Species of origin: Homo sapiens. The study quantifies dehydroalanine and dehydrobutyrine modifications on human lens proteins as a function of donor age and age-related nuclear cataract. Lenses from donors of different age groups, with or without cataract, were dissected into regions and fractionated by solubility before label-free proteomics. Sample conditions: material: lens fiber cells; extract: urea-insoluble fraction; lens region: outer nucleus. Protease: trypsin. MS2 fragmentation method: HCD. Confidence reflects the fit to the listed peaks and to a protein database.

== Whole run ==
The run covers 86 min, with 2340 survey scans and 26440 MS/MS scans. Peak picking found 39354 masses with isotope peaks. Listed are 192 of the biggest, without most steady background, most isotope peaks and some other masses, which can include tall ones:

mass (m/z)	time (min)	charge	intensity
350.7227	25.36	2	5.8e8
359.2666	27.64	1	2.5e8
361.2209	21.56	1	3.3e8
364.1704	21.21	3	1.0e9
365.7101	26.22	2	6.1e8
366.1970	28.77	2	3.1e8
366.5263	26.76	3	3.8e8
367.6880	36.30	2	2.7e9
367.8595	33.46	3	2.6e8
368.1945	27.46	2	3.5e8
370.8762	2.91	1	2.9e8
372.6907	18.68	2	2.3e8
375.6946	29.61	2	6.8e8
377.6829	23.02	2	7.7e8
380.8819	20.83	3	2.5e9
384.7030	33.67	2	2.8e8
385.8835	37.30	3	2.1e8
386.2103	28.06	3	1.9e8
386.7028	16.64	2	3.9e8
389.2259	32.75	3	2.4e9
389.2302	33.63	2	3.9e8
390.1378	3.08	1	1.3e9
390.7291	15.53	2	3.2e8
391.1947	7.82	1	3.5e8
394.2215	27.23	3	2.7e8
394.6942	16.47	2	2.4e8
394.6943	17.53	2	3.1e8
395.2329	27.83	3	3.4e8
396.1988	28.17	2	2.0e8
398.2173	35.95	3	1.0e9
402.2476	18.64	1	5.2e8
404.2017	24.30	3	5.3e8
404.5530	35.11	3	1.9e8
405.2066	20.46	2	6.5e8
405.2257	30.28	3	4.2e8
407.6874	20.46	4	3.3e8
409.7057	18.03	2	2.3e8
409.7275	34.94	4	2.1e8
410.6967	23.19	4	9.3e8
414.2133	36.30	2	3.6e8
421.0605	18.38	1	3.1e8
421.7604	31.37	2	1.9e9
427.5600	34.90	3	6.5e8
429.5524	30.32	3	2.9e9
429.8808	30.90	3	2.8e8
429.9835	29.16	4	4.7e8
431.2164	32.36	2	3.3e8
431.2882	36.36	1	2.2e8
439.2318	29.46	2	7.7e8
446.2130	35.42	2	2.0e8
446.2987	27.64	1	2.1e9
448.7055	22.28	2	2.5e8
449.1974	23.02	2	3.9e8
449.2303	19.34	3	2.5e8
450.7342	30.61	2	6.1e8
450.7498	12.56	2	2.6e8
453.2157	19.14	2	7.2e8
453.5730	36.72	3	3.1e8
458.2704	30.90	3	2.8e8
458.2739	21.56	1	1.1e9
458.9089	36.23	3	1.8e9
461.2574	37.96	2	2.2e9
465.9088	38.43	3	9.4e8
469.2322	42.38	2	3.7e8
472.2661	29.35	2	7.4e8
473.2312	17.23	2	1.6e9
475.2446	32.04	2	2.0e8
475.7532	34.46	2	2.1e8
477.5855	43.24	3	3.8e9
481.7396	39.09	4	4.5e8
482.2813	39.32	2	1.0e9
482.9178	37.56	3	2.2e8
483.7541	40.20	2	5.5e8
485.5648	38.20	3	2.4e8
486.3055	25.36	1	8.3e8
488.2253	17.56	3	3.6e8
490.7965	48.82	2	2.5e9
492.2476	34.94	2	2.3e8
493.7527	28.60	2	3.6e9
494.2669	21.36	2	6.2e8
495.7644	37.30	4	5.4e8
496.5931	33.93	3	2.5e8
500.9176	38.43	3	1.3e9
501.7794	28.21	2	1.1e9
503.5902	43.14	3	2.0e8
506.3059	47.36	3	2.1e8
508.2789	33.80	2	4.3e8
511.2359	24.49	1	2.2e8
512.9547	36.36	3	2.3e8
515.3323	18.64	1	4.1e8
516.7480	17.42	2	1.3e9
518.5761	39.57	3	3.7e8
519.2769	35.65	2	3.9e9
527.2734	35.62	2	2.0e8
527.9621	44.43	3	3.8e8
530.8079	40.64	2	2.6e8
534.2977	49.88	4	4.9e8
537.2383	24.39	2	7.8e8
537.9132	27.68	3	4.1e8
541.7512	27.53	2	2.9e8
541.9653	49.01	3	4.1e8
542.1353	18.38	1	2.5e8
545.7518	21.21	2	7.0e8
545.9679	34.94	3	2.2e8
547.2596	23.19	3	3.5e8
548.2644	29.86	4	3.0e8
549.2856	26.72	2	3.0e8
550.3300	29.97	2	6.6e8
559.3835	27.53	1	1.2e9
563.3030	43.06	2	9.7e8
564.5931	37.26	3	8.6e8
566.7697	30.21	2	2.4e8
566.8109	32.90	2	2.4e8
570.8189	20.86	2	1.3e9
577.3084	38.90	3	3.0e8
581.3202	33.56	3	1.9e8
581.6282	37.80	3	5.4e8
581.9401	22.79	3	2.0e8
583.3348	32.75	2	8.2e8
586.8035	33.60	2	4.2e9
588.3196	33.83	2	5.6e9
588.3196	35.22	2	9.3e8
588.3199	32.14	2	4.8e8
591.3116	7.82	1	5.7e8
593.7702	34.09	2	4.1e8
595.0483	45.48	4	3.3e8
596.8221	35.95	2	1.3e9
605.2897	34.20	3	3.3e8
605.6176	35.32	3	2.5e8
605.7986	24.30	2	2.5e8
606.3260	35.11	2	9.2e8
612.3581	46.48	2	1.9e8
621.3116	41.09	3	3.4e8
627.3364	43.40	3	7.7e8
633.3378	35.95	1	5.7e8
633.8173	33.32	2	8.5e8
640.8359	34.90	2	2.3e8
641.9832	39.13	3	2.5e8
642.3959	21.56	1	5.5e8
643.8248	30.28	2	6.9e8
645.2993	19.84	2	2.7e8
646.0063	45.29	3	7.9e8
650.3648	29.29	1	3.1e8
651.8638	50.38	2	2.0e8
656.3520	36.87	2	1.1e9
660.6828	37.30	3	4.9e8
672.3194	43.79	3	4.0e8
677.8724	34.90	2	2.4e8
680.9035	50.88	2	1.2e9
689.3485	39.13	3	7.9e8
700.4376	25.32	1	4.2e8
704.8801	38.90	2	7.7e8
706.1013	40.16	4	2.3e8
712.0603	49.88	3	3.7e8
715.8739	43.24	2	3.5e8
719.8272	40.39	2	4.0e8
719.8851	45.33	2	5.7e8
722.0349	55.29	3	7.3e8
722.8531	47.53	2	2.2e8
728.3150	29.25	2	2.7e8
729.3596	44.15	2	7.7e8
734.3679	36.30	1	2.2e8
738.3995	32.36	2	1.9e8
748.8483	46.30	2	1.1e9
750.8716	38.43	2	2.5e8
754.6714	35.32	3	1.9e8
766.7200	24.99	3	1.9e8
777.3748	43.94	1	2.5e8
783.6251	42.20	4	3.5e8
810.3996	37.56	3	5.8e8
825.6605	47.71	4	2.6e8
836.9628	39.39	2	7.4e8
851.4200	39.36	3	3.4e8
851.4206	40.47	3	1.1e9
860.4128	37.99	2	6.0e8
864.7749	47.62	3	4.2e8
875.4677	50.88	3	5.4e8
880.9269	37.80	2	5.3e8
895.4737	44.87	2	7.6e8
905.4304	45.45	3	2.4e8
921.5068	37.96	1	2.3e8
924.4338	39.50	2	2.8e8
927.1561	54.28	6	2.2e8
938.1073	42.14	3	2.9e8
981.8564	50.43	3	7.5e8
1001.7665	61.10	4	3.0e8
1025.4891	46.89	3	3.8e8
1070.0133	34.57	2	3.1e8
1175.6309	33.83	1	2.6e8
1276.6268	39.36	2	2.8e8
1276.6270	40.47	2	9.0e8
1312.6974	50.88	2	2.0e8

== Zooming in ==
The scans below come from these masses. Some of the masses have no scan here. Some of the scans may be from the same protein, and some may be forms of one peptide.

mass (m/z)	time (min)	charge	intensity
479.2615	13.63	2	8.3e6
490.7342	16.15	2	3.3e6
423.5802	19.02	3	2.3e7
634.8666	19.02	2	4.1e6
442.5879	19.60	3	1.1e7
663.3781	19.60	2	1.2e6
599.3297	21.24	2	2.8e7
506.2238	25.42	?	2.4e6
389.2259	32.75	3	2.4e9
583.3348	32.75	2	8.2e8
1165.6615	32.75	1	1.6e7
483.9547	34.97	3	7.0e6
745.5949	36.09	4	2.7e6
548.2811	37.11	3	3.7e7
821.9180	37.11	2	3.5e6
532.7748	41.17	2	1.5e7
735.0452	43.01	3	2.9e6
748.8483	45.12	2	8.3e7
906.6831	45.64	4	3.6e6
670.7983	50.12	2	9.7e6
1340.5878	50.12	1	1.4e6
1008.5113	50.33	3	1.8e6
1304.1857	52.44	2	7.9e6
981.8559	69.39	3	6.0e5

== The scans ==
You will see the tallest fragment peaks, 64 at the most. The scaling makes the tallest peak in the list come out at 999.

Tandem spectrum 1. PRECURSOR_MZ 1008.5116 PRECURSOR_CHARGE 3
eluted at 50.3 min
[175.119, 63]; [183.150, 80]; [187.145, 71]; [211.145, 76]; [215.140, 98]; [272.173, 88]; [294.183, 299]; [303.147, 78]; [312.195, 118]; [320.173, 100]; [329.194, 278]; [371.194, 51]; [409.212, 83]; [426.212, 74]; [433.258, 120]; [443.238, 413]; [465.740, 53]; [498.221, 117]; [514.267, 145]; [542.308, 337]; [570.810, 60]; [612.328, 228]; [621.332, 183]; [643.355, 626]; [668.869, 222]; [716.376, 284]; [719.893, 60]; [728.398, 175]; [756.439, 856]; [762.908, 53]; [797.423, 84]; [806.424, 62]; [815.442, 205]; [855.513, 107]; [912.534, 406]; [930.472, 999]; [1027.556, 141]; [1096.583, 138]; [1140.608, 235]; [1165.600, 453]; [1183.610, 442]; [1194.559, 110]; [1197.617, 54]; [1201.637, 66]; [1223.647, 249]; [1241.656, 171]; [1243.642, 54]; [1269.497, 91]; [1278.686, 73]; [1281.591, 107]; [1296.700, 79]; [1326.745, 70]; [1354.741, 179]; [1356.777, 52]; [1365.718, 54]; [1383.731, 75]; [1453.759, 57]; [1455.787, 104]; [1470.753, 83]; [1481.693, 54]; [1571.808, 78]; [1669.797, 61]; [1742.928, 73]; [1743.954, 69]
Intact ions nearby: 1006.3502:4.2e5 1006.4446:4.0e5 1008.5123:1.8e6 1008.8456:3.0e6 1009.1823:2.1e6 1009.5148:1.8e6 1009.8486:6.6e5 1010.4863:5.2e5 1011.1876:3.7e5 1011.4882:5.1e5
Possible peptides:
  YRIPADVDPLTITSSLSS(ph)DGVLTVNGPR: 99%
Source protein: Alpha-crystallin B chain (CRYAB, P02511)
Fragment annotation: 175.119 (y1) | 183.150 (int(IP-CO)) | 187.145 (int(LT-CO)) | 211.145 (int(IP)) | 215.140 (int(LT)) | 272.173 (y2) | 294.183 (int(PLT-H2O)) | 303.147 (b2-NH3) | 312.195 (int(PLT)) | 320.173 (b2) | 329.194 (y3) | 426.212 (y4-NH3) | 433.258 (b3) | 443.238 (y4) | 465.740 (b8^2) | 498.221 (int(PADVD)) | 514.267 (b9^2) | 542.308 (y5) | 570.810 (b10^2) | 612.328 (b11-H2O^2) | 621.332 (b11^2) | 643.355 (y6) | 668.869 (b12-H2O^2) | 716.376 (b6) | 728.398 (b13^2) | 756.439 (y7) | 762.908 (b14-H2O^2) | 806.424 (b15-H2O^2) | 815.442 (b7) | 855.513 (y8) | 912.534 (y9) | 930.472 (b8) | 1027.556 (y10) | 1096.583 (y11-H3PO4) | 1140.608 (b10) | 1183.610 (y12-H3PO4) | 1194.559 (y11) | 1223.647 (b11-H2O) | 1241.656 (b11) | 1281.591 (y12) | 1296.700 (y13-H3PO4) | 1326.745 (a12) | 1354.741 (b12) | 1383.731 (y14-H3PO4) | 1455.787 (b13) | 1470.753 (y15-H3PO4) | 1481.693 (y14) | 1571.808 (y16-H3PO4) | 1669.797 (y16) | 1742.928 (b16)

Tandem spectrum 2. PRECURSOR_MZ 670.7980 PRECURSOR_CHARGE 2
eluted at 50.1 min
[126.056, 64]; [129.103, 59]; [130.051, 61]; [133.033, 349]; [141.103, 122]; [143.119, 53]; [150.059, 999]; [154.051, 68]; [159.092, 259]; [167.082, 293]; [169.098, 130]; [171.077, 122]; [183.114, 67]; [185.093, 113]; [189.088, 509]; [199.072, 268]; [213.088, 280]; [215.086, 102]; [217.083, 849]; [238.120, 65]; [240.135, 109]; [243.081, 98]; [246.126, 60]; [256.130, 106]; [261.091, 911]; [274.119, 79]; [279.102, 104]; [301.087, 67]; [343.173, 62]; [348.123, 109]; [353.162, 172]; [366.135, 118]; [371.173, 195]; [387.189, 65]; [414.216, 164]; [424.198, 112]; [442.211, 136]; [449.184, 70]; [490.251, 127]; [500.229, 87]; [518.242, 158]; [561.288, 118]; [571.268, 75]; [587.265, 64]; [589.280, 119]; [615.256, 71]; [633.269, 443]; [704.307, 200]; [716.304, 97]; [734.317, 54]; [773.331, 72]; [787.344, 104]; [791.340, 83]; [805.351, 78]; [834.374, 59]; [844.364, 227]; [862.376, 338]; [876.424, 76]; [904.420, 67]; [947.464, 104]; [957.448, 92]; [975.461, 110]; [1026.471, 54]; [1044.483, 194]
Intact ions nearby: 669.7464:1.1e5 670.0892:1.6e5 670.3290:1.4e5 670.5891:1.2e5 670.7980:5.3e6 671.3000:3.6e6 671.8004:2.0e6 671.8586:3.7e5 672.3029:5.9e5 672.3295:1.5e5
Possible peptides:
  APSWFDTGLSEM: 99%
Source protein: Alpha-crystallin B chain (CRYAB, P02511)
Fragment annotation: 141.103 (a2) | 150.059 (y1) | 159.092 (immonium W) | 167.082 (int(PS-H2O)) | 169.098 (b2) | 185.093 (int(PS)) | 189.088 (int(DT-CO)) | 199.072 (int(DT-H2O)) | 217.083 (int(DT)) | 238.120 (b3-H2O) | 246.126 (int(SW-CO)) | 256.130 (b3) | 261.091 (y2-H2O) | 274.119 (int(SW)) | 279.102 (y2) | 348.123 (y3-H2O) | 353.162 (int(PSW-H2O)) | 366.135 (y3) | 371.173 (int(PSW)) | 387.189 (int(DTGL)) | 414.216 (a4) | 424.198 (b4-H2O) | 442.211 (b4) | 449.184 (int(WFD)) | 518.242 (int(PSWF)) | 561.288 (a5) | 571.268 (b5-H2O) | 589.280 (b5) | 633.269 (int(PSWFD)) | 704.307 (b6) | 734.317 (int(PSWFDT)) | 787.344 (b7-H2O) | 805.351 (b7) | 844.364 (b8-H2O) | 862.376 (b8) | 947.464 (a9) | 957.448 (b9-H2O) | 975.461 (b9) | 1044.483 (b10-H2O)

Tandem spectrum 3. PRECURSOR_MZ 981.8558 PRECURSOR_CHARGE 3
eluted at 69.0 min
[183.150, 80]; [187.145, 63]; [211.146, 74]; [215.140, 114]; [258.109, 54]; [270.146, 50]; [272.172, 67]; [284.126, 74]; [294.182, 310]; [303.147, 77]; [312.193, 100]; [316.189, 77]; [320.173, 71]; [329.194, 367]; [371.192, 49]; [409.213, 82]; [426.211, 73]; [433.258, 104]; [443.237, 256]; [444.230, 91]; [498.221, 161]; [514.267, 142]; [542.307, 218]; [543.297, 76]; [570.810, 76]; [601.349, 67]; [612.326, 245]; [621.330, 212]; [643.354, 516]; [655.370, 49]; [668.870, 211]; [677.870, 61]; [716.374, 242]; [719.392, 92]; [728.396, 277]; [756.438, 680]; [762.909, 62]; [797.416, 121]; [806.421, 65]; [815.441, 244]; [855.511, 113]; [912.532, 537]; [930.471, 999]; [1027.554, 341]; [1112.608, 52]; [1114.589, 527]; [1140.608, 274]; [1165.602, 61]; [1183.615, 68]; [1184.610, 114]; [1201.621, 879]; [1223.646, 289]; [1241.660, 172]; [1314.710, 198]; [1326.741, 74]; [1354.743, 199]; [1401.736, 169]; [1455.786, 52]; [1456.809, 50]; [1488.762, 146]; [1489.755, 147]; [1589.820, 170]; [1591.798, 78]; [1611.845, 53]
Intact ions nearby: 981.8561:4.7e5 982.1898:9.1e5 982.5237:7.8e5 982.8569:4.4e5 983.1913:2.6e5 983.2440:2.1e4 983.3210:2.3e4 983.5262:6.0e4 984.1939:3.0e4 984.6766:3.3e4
Against scan 1, the neutral mass is about 79.97 Da lighter. Shared peaks include that scan's y3, y4, y5, y6, y7, y8, y9 and y10. Shifted by that mass: that scan's y11 to 1114.589, y12 to 1201.621, y14 to 1401.736, y16 to 1589.820.
Possible peptides:
  YRIPADVDPLTITSSLSSDGVLTVNGPR: 99%
Source protein: Alpha-crystallin B chain (CRYAB, P02511)
Fragment annotation: 183.150 (int(IP-CO)) | 187.145 (int(LT-CO)) | 211.146 (int(IP)) | 215.140 (int(LT)) | 272.172 (y2) | 284.126 (int(PAD)) | 294.182 (int(PLT-H2O)) | 303.147 (b2-NH3) | 312.193 (int(PLT)) | 316.189 (int(TIT)) | 320.173 (b2) | 329.194 (y3) | 426.211 (y4-NH3) | 433.258 (b3) | 443.237 (y4) | 498.221 (int(PADVD)) | 514.267 (b9^2) | 542.307 (y5) | 570.810 (b10^2) | 601.349 (b5) | 612.326 (b11-H2O^2) | 621.330 (b11^2) | 643.354 (y6) | 668.870 (b12-H2O^2) | 677.870 (b12^2) | 716.374 (b6) | 719.392 (b13-H2O^2) | 728.396 (b13^2) | 756.438 (y7) | 762.909 (b14-H2O^2) | 806.421 (b15-H2O^2) | 815.441 (b7) | 855.511 (y8) | 912.532 (y9) | 930.471 (b8) | 1027.554 (y10) | 1112.608 (a10) | 1114.589 (y11) | 1140.608 (b10) | 1183.615 (y12-H2O) | 1201.621 (y12) | 1223.646 (b11-H2O) | 1241.660 (b11) | 1314.710 (y13) | 1326.741 (a12) | 1354.743 (b12) | 1401.736 (y14) | 1455.786 (b13) | 1488.762 (y15) | 1489.755 (y15 isotope) | 1589.820 (y16) | 1611.845 (b15-H2O)

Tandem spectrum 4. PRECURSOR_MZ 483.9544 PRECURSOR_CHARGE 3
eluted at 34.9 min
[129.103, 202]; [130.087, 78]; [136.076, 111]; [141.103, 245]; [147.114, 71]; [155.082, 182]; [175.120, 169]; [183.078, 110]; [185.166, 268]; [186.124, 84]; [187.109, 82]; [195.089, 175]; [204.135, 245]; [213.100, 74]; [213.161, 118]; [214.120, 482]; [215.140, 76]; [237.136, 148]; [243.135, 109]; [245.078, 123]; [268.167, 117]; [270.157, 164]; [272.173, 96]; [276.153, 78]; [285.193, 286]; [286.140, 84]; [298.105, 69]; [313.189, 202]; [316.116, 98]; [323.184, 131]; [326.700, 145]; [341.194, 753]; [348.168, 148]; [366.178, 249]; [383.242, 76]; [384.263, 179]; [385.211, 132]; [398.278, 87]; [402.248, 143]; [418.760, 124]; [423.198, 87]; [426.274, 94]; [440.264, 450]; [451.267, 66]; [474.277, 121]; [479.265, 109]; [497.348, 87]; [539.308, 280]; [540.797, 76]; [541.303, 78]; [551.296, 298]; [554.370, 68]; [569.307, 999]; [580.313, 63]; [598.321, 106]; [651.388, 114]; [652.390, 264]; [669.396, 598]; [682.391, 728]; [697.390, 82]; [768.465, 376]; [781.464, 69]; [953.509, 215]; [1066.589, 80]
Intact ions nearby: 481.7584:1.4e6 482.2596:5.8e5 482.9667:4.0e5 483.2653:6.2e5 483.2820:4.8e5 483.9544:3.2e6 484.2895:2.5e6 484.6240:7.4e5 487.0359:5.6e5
Possible peptides:
  (cam)-VKVLGDVIEVHGK: 65%
  VK(cam)VLGDVIEVHGK: 10%
Localization is not certain.
Source protein: Alpha-crystallin B chain (CRYAB, P02511), if the peptide is right
Fragment annotation, taking the likeliest candidate: 129.103 (a1) | 130.087 (y1-NH3) | 147.114 (y1) | 185.166 (int(VL-CO)) | 186.124 (y2-H2O) | 187.109 (y2-NH3) | 195.089 (int(HG)) | 204.135 (y2) | 213.161 (int(VL)) | 215.140 (int(IE-CO)) | 237.136 (int(VH)) | 243.135 (int(IE)) | 268.167 (b2-NH3) | 276.153 (y5-H2O^2) | 285.193 (b2) | 286.140 (int(LGD)) | 323.184 (y3-H2O) | 341.194 (y3) | 348.168 (int(EVH-H2O)) | 366.178 (int(EVH)) | 384.263 (b3) | 385.211 (int(VLGD)) | 398.278 (int(KVLG)) | 423.198 (int(EVHG)) | 440.264 (y4) | 479.265 (int(IEVH)) | 497.348 (b4) | 551.296 (y5-H2O) | 554.370 (b5) | 569.307 (y5) | 651.388 (b6-H2O) | 669.396 (b6) | 682.391 (y6) | 768.465 (b7) | 781.464 (y7) | 953.509 (y9) | 1066.589 (y10)

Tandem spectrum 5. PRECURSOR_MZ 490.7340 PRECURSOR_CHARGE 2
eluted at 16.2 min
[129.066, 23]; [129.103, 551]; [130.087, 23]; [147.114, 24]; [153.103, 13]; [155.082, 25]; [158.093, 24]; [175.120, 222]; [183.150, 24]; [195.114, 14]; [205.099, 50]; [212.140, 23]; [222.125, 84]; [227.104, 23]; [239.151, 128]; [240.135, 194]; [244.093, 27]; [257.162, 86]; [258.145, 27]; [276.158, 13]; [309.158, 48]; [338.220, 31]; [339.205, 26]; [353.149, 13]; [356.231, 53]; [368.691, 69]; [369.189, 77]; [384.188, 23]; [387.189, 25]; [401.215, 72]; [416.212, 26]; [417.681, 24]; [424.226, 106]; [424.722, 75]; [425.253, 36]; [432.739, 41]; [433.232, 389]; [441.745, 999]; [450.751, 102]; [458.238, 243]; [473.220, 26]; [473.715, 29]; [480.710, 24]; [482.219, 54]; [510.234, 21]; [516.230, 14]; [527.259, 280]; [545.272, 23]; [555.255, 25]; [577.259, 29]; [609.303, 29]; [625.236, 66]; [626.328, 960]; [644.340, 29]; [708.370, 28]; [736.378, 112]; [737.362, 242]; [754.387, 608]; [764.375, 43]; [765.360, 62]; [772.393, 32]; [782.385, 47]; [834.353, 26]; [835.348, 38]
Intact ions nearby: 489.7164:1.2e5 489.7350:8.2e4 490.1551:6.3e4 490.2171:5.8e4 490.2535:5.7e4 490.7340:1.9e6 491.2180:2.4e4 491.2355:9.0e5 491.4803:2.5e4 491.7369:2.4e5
Possible peptides:
  KQVS(ph)GPER: 99%
Source protein: Alpha-crystallin B chain (CRYAB, P02511)
Fragment annotation: 155.082 (int(GP)) | 158.093 (y1-NH3) | 175.120 (y1) | 227.104 (int(PE)) | 239.151 (b2-H2O) | 240.135 (b2-NH3) | 257.162 (b2) | 338.220 (b3-H2O) | 339.205 (b3-NH3) | 356.231 (b3) | 384.188 (y3-NH3) | 401.215 (y3) | 417.681 (y7-H2O^2) | 425.253 (b4-H3PO4) | 441.745 (p-H3PO4^2) | 458.238 (y4) | 482.219 (p-NH3^2) | 527.259 (y5-H3PO4) | 625.236 (y5) | 626.328 (y6-H3PO4) | 708.370 (b7-H3PO4) | 754.387 (y7-H3PO4) | 834.353 (y7-H2O)

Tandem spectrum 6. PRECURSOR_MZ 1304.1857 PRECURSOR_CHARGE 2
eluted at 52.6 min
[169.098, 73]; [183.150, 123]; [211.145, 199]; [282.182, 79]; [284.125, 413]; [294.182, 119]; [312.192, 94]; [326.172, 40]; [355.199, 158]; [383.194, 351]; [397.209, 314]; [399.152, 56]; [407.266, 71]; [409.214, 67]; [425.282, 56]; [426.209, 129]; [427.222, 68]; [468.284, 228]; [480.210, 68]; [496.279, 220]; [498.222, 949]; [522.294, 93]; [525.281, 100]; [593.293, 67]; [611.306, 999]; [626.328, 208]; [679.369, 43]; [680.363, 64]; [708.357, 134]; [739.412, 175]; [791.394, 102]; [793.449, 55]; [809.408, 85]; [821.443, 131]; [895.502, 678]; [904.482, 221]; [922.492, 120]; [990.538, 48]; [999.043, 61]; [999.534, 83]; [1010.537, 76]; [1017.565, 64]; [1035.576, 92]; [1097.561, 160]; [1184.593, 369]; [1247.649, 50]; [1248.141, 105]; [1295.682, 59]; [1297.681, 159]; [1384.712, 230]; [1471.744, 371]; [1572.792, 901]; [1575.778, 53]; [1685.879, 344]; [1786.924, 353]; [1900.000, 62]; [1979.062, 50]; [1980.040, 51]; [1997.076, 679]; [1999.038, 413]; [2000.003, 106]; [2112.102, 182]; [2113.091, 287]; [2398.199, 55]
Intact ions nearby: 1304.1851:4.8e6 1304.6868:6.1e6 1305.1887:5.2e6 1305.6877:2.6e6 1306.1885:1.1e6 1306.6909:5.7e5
Possible peptides:
  IPADVDPLTITSSLSSDGVLTVN(-nh3)GPR: 70%
Source protein: Alpha-crystallin B chain (CRYAB, P02511), if the peptide is right
Fragment annotation: 169.098 (int(PA)) | 183.150 (a2) | 211.145 (b2) | 282.182 (b3) | 284.125 (int(PAD)) | 294.182 (int(PLT-H2O)) | 312.192 (int(PLT)) | 326.172 (int(DPL)) | 383.194 (int(PADV)) | 397.209 (b4) | 426.209 (y4) | 427.222 (int(DPLT)) | 468.284 (a5) | 496.279 (b5) | 498.222 (int(PADVD)) | 525.281 (y5) | 593.293 (b6-H2O) | 611.306 (b6) | 626.328 (y6) | 680.363 (a7) | 708.357 (b7) | 739.412 (y7) | 793.449 (a8) | 821.443 (b8) | 895.502 (y9) | 904.482 (b9-H2O) | 922.492 (b9) | 999.043 (y20^2) | 1010.537 (y10) | 1017.565 (b10-H2O) | 1035.576 (b10) | 1097.561 (y11) | 1184.593 (y12) | 1247.649 (y25^2) | 1248.141 (y25^2 isotope) | 1295.682 (p-NH3^2) | 1297.681 (y13) | 1384.712 (y14) | 1471.744 (y15) | 1572.792 (y16) | 1685.879 (y17) | 1786.924 (y18) | 1900.000 (y19) | 1979.062 (y20-H2O) | 1980.040 (y20-NH3) | 1997.076 (y20) | 2112.102 (y21) | 2113.091 (y21 isotope)

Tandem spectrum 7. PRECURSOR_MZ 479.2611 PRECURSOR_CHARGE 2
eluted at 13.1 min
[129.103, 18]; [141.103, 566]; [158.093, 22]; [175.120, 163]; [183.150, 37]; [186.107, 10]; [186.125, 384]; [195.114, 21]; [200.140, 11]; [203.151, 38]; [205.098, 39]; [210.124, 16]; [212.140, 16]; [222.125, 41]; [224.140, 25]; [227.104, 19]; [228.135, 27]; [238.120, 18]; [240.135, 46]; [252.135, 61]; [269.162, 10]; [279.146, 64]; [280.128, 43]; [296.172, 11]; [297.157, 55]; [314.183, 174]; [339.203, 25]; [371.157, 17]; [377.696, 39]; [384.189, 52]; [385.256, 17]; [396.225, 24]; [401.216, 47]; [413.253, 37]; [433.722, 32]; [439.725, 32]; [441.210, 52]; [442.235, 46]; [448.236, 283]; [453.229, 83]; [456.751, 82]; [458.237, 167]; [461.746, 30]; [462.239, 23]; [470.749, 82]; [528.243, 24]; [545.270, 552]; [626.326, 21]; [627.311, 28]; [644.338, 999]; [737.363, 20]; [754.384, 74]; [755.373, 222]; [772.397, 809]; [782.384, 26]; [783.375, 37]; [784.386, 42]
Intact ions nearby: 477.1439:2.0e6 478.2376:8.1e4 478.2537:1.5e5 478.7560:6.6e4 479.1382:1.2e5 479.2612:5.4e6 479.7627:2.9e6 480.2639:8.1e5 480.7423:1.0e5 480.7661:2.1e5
Relative to scan 5, the neutral mass is about 22.95 Da lighter. Recurring here: that scan's y1, y3 and y4.
Possible peptides:
  (cam)-KQVSGPER: 85%
Source protein: Alpha-crystallin B chain (CRYAB, P02511)
Fragment annotation: 158.093 (y1-NH3) | 175.120 (y1) | 186.125 (b1) | 200.140 (int(QV-CO)) | 227.104 (int(PE)) | 228.135 (int(QV)) | 296.172 (b2-H2O) | 297.157 (b2-NH3) | 314.183 (b2) | 371.157 (int(SGPE)) | 377.696 (y7-H2O^2) | 384.189 (y3-NH3) | 385.256 (a3) | 396.225 (b3-NH3) | 401.216 (y3) | 413.253 (b3) | 441.210 (y4-NH3) | 458.237 (y4) | 470.749 (p-NH3^2) | 528.243 (y5-NH3) | 545.270 (y5) | 626.326 (y6-H2O) | 627.311 (y6-NH3) | 644.338 (y6) | 754.384 (y7-H2O) | 755.373 (y7-NH3) | 772.397 (y7)

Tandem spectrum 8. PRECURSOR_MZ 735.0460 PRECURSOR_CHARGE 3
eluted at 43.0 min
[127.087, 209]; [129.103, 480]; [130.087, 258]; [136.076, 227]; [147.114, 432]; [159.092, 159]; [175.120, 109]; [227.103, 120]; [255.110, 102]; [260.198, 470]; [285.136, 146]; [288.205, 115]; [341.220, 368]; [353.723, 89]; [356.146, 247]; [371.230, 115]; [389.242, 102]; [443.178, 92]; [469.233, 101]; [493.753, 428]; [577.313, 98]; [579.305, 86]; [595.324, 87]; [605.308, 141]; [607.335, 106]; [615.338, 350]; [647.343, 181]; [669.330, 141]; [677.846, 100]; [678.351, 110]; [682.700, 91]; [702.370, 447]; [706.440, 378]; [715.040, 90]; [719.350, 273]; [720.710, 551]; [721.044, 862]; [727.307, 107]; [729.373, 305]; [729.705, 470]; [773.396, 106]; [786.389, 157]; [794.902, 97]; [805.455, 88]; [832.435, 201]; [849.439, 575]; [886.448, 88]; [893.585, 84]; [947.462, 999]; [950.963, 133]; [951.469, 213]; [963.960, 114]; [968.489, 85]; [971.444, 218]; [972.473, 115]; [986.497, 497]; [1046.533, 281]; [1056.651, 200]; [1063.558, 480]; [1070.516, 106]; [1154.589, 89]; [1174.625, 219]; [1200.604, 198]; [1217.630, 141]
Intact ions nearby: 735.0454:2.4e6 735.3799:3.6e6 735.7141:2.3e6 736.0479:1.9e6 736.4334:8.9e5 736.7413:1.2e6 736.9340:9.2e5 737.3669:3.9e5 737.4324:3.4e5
Possible peptides:
  DRFSVNLDVK(carb)HFSPEELK: 90%
Source protein: Alpha-crystallin B chain (CRYAB, P02511)
Fragment annotation: 129.103 (y1-H2O) | 130.087 (y1-NH3) | 147.114 (y1) | 227.103 (int(PE)) | 255.110 (b2-NH3) | 260.198 (y2) | 285.136 (int(HF)) | 356.146 (int(PEE)) | 371.230 (y3-H2O) | 389.242 (y3) | 443.178 (int(SPEE)) | 469.233 (int(PEEL)) | 493.753 (y8^2) | 577.313 (a5) | 579.305 (y9^2) | 605.308 (b5) | 615.338 (y5) | 677.846 (b11^2) | 678.351 (b11^2 isotope) | 702.370 (y6) | 719.350 (b6) | 729.373 (p-NH3^3) | 729.705 (p-NH3^3 isotope) | 786.389 (b13-NH3^2) | 794.902 (b13^2) | 832.435 (b7) | 849.439 (y7) | 947.462 (b8) | 963.960 (b16-NH3^2) | 968.489 (y8-H2O) | 972.473 (b16^2) | 986.497 (y8) | 1046.533 (b9) | 1200.604 (b10-NH3) | 1217.630 (b10)

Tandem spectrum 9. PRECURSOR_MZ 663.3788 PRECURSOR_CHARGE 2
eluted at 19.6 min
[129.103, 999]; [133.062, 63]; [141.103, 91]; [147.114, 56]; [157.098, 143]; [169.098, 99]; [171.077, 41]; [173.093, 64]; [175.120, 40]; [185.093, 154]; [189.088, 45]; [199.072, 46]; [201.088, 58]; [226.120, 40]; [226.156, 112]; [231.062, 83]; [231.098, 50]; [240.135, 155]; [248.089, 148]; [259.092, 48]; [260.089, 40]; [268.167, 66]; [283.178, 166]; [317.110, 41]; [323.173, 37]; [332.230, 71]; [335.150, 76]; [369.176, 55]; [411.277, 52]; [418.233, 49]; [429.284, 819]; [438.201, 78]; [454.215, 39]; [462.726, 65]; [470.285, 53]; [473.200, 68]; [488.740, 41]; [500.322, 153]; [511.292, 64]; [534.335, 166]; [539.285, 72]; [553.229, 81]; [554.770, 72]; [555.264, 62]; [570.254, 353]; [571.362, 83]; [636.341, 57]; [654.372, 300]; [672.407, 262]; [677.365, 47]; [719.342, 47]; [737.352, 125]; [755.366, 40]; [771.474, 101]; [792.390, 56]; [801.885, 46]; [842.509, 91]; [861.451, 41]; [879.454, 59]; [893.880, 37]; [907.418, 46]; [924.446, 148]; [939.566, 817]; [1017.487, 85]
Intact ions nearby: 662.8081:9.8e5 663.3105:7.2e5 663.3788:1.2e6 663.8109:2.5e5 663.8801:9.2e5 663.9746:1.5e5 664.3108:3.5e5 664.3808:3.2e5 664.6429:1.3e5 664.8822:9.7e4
Possible peptides:
  EEKPAVTAAPK(cam)K: 90%
Source protein: Alpha-crystallin B chain (CRYAB, P02511)
Fragment annotation: 129.103 (y1-H2O) | 141.103 (int(PA-CO)) | 147.114 (y1) | 169.098 (int(PA)) | 173.093 (int(TA)) | 226.156 (int(KP)) | 231.098 (a2) | 240.135 (int(AAP)) | 259.092 (b2) | 268.167 (int(PAV)) | 283.178 (int(PK(cam))) | 332.230 (y2) | 369.176 (b3-H2O) | 429.284 (y3) | 470.285 (y9^2) | 500.322 (y4) | 511.292 (int(PAVTAA)) | 534.335 (y10^2) | 571.362 (y5) | 636.341 (b6-H2O) | 654.372 (p-H2O^2) | 672.407 (y6) | 771.474 (y7) | 842.509 (y8) | 879.454 (b9-H2O) | 939.566 (y9)

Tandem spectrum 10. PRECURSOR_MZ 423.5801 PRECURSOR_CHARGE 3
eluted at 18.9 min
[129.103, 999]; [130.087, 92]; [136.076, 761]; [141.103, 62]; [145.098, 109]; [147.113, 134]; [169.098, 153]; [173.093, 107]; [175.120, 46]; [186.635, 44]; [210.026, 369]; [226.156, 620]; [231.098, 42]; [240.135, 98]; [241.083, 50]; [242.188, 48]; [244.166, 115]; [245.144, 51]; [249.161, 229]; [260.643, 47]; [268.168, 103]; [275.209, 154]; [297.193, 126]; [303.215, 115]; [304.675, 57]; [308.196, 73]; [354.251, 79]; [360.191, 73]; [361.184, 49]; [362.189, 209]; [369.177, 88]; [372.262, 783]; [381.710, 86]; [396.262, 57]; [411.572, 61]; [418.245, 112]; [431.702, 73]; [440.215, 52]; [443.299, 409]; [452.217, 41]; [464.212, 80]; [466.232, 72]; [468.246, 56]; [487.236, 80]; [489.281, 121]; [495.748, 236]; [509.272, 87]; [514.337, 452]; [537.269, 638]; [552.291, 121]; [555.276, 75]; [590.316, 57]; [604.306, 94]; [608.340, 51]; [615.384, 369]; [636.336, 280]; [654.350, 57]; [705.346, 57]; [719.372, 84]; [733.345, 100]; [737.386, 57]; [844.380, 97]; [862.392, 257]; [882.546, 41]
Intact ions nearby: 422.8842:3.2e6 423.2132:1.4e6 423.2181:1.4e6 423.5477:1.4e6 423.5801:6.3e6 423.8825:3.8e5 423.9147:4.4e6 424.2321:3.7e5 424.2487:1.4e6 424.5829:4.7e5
Relative to scan 9, the neutral mass is about 57.02 Da lighter. The peaks in common include scan 9's y1. Moved by the same mass: scan 9's y2 to 275.209, y3 to 372.262, y4 to 443.299, y5 to 514.337, y6 to 615.384.
Possible peptides:
  EEKPAVTAAPKK: 99%
Source protein: Alpha-crystallin B chain (CRYAB, P02511)
Fragment annotation: 129.103 (y1-H2O) | 130.087 (y1-NH3) | 147.113 (y1) | 186.635 (y3^2) | 231.098 (a2) | 240.135 (int(AAP)) | 241.083 (b2-H2O) | 249.161 (y5-NH3^2) | 268.168 (int(PAV)) | 275.209 (y2) | 297.193 (int(KPA)) | 308.196 (y6^2) | 354.251 (y3-H2O) | 369.177 (b3-H2O) | 372.262 (y3) | 396.262 (int(KPAV)) | 443.299 (y4) | 466.232 (b4-H2O) | 514.337 (y5) | 537.269 (b5-H2O) | 555.276 (b5) | 615.384 (y6) | 636.336 (b6-H2O) | 654.350 (b6) | 737.386 (b7-H2O) | 882.546 (y9)

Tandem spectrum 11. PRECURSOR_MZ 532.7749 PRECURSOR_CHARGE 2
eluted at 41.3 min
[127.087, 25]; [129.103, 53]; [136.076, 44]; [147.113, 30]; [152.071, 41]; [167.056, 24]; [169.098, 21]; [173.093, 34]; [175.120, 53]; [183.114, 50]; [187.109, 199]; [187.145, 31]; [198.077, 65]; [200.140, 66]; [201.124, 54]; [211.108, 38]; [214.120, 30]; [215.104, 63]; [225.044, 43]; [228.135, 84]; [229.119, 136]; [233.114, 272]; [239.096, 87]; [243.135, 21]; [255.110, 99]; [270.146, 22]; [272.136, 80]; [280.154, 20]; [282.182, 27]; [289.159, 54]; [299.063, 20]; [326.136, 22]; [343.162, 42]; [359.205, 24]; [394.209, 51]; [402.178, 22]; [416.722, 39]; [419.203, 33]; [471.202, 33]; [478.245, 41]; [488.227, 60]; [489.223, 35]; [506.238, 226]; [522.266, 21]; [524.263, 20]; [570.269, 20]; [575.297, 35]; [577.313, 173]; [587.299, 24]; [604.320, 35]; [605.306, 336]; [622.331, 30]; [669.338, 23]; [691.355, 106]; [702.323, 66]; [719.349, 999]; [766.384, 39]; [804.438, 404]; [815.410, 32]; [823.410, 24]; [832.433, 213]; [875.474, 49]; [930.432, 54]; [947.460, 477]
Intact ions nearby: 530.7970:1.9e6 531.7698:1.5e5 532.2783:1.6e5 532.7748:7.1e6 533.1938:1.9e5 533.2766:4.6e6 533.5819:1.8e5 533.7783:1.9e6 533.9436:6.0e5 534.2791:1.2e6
Against scan 8, the neutral mass is about 1138.58 Da lighter. The peaks in common include that scan's b5, b6, b7 and b8.
Possible peptides:
  DRFSVNLDV: 99%
Source protein: Alpha-crystallin B chain (CRYAB, P02511)
Fragment annotation: 169.098 (int(SV-H2O)) | 187.109 (int(SV)) | 200.140 (int(NL-CO)) | 201.124 (int(LD-CO)) | 214.120 (int(VN)) | 215.104 (y2-H2O) | 228.135 (int(NL)) | 229.119 (int(LD)) | 233.114 (y2) | 255.110 (b2-NH3) | 272.136 (b2) | 343.162 (int(NLD)) | 402.178 (b3-NH3) | 416.722 (b7^2) | 419.203 (b3) | 478.245 (a4) | 488.227 (b4-H2O) | 506.238 (b4) | 524.263 (p-NH3^2) | 577.313 (a5) | 587.299 (b5-H2O) | 605.306 (b5) | 691.355 (a6) | 702.323 (b6-NH3) | 719.349 (b6) | 804.438 (a7) | 815.410 (b7-NH3) | 832.433 (b7) | 930.432 (b8-NH3) | 947.460 (b8)

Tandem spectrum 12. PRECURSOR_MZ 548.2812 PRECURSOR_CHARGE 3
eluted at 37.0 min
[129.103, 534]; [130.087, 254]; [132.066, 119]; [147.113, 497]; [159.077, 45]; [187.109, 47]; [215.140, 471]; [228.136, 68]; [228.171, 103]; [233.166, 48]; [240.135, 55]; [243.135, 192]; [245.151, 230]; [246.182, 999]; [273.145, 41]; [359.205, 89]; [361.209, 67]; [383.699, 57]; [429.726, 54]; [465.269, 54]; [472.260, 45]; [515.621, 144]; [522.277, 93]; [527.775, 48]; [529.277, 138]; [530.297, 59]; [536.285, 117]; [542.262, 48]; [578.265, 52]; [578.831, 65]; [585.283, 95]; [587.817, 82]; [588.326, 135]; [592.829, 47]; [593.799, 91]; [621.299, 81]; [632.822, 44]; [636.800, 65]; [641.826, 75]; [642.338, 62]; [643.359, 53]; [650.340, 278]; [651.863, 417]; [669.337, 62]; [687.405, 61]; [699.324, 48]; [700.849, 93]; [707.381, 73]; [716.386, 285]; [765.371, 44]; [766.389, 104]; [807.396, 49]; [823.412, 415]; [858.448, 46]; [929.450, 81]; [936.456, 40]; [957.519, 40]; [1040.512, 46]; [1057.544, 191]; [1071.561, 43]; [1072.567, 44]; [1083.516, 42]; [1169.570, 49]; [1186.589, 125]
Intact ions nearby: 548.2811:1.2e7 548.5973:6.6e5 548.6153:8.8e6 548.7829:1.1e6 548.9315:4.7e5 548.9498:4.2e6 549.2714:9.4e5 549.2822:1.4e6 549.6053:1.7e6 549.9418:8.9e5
Possible peptides:
  LEKDRFS(ph)VNLDVK: 95%
Source protein: Alpha-crystallin B chain (CRYAB, P02511)
Fragment annotation: 129.103 (y1-H2O) | 130.087 (y1-NH3) | 147.113 (y1) | 215.140 (a2) | 228.136 (int(NL)) | 228.171 (y2-H2O) | 243.135 (b2) | 246.182 (y2) | 361.209 (y3) | 429.726 (b7-H3PO4^2) | 515.621 (p-H3PO4^3) | 529.277 (int(EKDR)) | 530.297 (y9-H3PO4^2) | 536.285 (b9-H3PO4^2) | 585.283 (b9^2) | 587.817 (y10-H3PO4^2) | 588.326 (y5) | 592.829 (b10-H3PO4^2) | 636.800 (y10^2) | 641.826 (b10^2) | 650.340 (b11-H3PO4^2) | 651.863 (y11-H3PO4^2) | 687.405 (y6) | 699.324 (b11^2) | 700.849 (y11^2) | 716.386 (y12-H3PO4^2) | 765.371 (y12^2) | 858.448 (b7-H3PO4) | 957.519 (b8-H3PO4) | 1071.561 (b9-H3PO4) | 1072.567 (b9-H3PO4 isotope)

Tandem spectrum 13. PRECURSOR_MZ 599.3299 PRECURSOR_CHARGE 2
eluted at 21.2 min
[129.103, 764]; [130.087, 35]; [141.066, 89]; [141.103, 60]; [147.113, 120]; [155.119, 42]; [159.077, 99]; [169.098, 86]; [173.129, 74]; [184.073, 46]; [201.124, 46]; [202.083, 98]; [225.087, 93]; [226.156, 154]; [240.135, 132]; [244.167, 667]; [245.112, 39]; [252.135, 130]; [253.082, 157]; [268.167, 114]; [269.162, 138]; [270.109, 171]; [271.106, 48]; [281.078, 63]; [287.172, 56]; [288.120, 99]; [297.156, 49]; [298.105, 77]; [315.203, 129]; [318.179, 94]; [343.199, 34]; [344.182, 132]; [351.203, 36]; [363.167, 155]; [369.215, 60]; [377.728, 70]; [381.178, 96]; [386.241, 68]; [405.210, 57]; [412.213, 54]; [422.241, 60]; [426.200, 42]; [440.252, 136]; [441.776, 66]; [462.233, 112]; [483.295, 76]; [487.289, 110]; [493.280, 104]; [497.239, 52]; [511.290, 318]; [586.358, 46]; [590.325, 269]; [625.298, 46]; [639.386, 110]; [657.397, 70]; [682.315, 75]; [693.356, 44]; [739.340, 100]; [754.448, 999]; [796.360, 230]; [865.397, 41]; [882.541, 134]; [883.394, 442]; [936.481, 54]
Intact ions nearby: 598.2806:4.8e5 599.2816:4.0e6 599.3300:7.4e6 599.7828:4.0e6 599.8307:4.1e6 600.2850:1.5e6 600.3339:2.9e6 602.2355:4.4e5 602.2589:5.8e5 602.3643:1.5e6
Possible peptides:
  (cam)-EEKPAVTAAPK: 50%
  EE(cam)KPAVTAAPK: 15%
  E(cam)EKPAVTAAPK: 10%
Localization is not certain.
Source protein: Alpha-crystallin B chain (CRYAB, P02511), if the peptide is right
Fragment annotation, taking the likeliest candidate: 129.103 (y1-H2O) | 130.087 (y1-NH3) | 147.113 (y1) | 159.077 (a1) | 226.156 (y2-H2O) | 240.135 (int(AAP)) | 244.167 (y2) | 268.167 (int(PAV)) | 288.120 (a2) | 298.105 (b2-H2O) | 315.203 (y3) | 343.199 (int(AVTA)) | 369.215 (y4-NH3) | 377.728 (y8^2) | 386.241 (y4) | 426.200 (b3-H2O) | 440.252 (int(PAVTA)) | 441.776 (y9^2) | 487.289 (y5) | 511.290 (int(PAVTAA)) | 586.358 (y6) | 590.325 (p-H2O^2) | 639.386 (y7-H2O) | 657.397 (y7) | 693.356 (b6-H2O) | 754.448 (y8) | 882.541 (y9) | 936.481 (b9-H2O)

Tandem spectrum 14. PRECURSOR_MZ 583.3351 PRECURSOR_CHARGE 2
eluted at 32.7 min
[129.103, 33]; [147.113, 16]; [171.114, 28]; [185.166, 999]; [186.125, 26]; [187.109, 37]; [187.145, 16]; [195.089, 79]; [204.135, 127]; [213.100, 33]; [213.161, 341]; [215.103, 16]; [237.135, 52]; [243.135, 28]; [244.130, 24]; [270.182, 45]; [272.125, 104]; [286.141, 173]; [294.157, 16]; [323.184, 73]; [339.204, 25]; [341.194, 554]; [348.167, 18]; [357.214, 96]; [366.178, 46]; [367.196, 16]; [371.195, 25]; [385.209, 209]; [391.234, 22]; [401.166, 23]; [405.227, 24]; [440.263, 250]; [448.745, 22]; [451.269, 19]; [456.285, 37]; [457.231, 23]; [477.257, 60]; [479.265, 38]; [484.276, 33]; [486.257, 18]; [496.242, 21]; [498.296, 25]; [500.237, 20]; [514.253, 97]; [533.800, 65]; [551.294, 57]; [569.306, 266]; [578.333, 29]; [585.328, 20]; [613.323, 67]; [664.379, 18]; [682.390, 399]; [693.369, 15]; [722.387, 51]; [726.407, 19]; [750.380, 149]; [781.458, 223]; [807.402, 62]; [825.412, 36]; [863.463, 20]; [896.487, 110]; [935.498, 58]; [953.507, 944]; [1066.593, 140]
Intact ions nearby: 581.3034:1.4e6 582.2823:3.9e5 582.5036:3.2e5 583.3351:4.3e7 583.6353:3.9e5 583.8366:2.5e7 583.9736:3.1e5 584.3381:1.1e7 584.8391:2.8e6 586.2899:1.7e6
Possible peptides:
  VLGDVIEVHGK: 99%
Source protein: Alpha-crystallin B chain (CRYAB, P02511)
Fragment annotation: 129.103 (y1-H2O) | 147.113 (y1) | 171.114 (int(LG)) | 185.166 (a2) | 186.125 (y2-H2O) | 187.109 (y2-NH3) | 195.089 (int(HG)) | 204.135 (y2) | 213.161 (b2) | 215.103 (int(DV)) | 237.135 (int(VH)) | 243.135 (int(IE)) | 270.182 (b3) | 272.125 (int(GDV)) | 286.141 (int(LGD)) | 294.157 (int(VHG)) | 323.184 (y3-H2O) | 341.194 (y3) | 348.167 (int(EVH-H2O)) | 357.214 (a4) | 366.178 (int(EVH)) | 367.196 (b4-H2O) | 385.209 (b4) | 391.234 (y7^2) | 440.263 (y4) | 448.745 (y8^2) | 456.285 (a5) | 457.231 (int(DVIE)) | 477.257 (y9^2) | 479.265 (int(IEVH)) | 484.276 (b5) | 533.800 (y10^2) | 551.294 (y5-H2O) | 569.306 (y5) | 664.379 (y6-H2O) | 682.390 (y6) | 726.407 (b7) | 781.458 (y7) | 896.487 (y8) | 935.498 (y9-H2O) | 953.507 (y9) | 1066.593 (y10)

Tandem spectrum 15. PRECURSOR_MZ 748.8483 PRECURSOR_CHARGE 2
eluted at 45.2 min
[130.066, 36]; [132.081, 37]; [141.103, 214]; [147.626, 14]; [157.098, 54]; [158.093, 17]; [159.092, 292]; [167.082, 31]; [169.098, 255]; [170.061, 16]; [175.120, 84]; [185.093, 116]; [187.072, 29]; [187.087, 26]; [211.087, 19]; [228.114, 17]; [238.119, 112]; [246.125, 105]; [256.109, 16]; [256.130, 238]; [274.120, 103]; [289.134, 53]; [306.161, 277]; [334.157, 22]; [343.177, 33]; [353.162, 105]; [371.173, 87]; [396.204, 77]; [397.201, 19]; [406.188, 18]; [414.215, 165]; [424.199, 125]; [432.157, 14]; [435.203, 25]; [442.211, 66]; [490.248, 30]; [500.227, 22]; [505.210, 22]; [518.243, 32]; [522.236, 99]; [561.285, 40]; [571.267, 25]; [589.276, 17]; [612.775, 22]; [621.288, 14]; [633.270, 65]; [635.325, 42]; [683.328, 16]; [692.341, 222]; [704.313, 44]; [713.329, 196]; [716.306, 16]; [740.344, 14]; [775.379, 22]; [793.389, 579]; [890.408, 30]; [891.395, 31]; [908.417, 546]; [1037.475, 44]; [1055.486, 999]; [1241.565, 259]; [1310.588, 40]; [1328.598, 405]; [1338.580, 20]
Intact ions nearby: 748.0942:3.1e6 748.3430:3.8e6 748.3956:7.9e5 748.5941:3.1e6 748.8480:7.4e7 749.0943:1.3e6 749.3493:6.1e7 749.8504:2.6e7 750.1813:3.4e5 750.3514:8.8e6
Compared with scan 2, the neutral mass is about 156.10 Da heavier. Recurring here: scan 2's b2, b3, b4, b5 and b6. Shifted by that mass: that scan's y1 to 306.161 (y2 here), y2 to 435.203 (y3 here), y3 to 522.236 (y4 here).
Possible peptides:
  APSWFDTGLSEMR: 99%
Source protein: Alpha-crystallin B chain (CRYAB, P02511)
Fragment annotation: 141.103 (a2) | 157.098 (int(PS-CO)) | 158.093 (y1-NH3) | 159.092 (immonium W) | 167.082 (int(PS-H2O)) | 169.098 (b2) | 175.120 (y1) | 185.093 (int(PS)) | 238.119 (b3-H2O) | 246.125 (int(SW-CO)) | 256.109 (int(SW-H2O)) | 256.130 (b3) | 274.120 (int(SW)) | 289.134 (y2-NH3) | 306.161 (y2) | 334.157 (int(WF)) | 353.162 (int(PSW-H2O)) | 371.173 (int(PSW)) | 397.201 (y7^2) | 414.215 (a4) | 424.199 (b4-H2O) | 435.203 (y3) | 442.211 (b4) | 505.210 (y4-NH3) | 518.243 (int(PSWF)) | 522.236 (y4) | 561.285 (a5) | 571.267 (b5-H2O) | 589.276 (b5) | 612.775 (y10-NH3^2) | 621.288 (y10^2) | 633.270 (int(PSWFD)) | 635.325 (y5) | 692.341 (y6) | 704.313 (b6) | 713.329 (y12^2) | 775.379 (y7-H2O) | 793.389 (y7) | 890.408 (y8-H2O) | 891.395 (y8-NH3) | 908.417 (y8) | 1037.475 (y9-H2O) | 1055.486 (y9) | 1241.565 (y10) | 1310.588 (y11-H2O) | 1328.598 (y11)

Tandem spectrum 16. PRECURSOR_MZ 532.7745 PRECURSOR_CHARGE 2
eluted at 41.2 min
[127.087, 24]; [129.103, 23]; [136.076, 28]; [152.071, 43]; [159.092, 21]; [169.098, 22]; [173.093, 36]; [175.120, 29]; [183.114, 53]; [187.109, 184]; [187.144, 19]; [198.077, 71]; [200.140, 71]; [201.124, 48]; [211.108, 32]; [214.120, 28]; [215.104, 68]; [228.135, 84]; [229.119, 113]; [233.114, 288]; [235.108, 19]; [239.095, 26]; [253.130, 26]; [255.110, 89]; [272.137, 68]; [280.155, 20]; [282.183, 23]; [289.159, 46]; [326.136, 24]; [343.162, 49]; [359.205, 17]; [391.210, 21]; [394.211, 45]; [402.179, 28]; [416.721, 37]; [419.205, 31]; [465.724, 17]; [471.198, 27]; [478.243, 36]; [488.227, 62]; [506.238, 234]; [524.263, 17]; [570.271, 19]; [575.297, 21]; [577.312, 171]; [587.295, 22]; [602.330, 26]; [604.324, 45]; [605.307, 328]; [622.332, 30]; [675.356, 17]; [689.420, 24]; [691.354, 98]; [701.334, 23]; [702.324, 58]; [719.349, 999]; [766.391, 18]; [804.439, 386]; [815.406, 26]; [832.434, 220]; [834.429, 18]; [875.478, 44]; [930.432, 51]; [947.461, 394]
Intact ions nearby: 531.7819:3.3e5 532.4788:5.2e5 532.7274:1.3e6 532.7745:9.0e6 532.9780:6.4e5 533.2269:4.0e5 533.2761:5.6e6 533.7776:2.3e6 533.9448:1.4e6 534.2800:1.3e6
The same precursor as scan 11 and at about the same time. Shared peaks include scan 11's b3, b4, b5, b6, b7, b7^2, b8 and y2.
Possible peptides:
  DRFSVNLDV: 99%
Source protein: Alpha-crystallin B chain (CRYAB, P02511)
Fragment annotation: 169.098 (int(SV-H2O)) | 187.109 (int(SV)) | 200.140 (int(NL-CO)) | 201.124 (int(LD-CO)) | 214.120 (int(VN)) | 215.104 (y2-H2O) | 228.135 (int(NL)) | 229.119 (int(LD)) | 233.114 (y2) | 235.108 (int(FS)) | 255.110 (b2-NH3) | 272.137 (b2) | 343.162 (int(NLD)) | 391.210 (a3) | 402.179 (b3-NH3) | 416.721 (b7^2) | 419.205 (b3) | 465.724 (b8-NH3^2) | 478.243 (a4) | 488.227 (b4-H2O) | 506.238 (b4) | 524.263 (p-NH3^2) | 577.312 (a5) | 587.295 (b5-H2O) | 605.307 (b5) | 691.354 (a6) | 701.334 (b6-H2O) | 702.324 (b6-NH3) | 719.349 (b6) | 804.439 (a7) | 815.406 (b7-NH3) | 832.434 (b7) | 930.432 (b8-NH3) | 947.461 (b8)

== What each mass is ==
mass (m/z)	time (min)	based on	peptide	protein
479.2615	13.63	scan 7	(cam)-KQVSGPER	CRYAB
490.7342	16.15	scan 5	KQVS(ph)GPER	CRYAB
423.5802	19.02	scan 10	EEKPAVTAAPKK	CRYAB
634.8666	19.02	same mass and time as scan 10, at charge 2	EEKPAVTAAPKK	CRYAB
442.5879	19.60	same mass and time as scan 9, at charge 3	EEKPAVTAAPK(cam)K	CRYAB
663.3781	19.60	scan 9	EEKPAVTAAPK(cam)K	CRYAB
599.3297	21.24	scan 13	(cam)-EEKPAVTAAPK (uncertain)	CRYAB, if the peptide is right
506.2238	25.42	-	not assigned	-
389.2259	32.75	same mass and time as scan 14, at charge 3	VLGDVIEVHGK	CRYAB
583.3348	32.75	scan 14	VLGDVIEVHGK	CRYAB
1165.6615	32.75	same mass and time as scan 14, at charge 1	VLGDVIEVHGK	CRYAB
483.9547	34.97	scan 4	(cam)-VKVLGDVIEVHGK (uncertain)	CRYAB, if the peptide is right
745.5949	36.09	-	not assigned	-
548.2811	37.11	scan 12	LEKDRFS(ph)VNLDVK	CRYAB
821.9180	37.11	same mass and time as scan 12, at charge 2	LEKDRFS(ph)VNLDVK	CRYAB
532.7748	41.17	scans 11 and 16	DRFSVNLDV	CRYAB
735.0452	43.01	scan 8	DRFSVNLDVK(carb)HFSPEELK	CRYAB
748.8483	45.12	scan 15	APSWFDTGLSEMR	CRYAB
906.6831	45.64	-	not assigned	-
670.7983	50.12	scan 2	APSWFDTGLSEM	CRYAB
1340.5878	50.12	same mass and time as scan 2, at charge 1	APSWFDTGLSEM	CRYAB
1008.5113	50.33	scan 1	YRIPADVDPLTITSSLSS(ph)DGVLTVNGPR	CRYAB
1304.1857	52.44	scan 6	IPADVDPLTITSSLSSDGVLTVN(-nh3)GPR (uncertain)	CRYAB, if the peptide is right
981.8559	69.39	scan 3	YRIPADVDPLTITSSLSSDGVLTVNGPR	CRYAB

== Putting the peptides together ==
- Scans 1, 2, 3, 5, 7, 8, 9, 10, 11, 12, 14, 15 and 16: 9 peptides of Alpha-crystallin B chain (CRYAB, P02511). These scans cover residues 57-90, 93-103, 122-157 and 164-175 of its 175 residues. Scans 4, 6 and 13 may belong here too.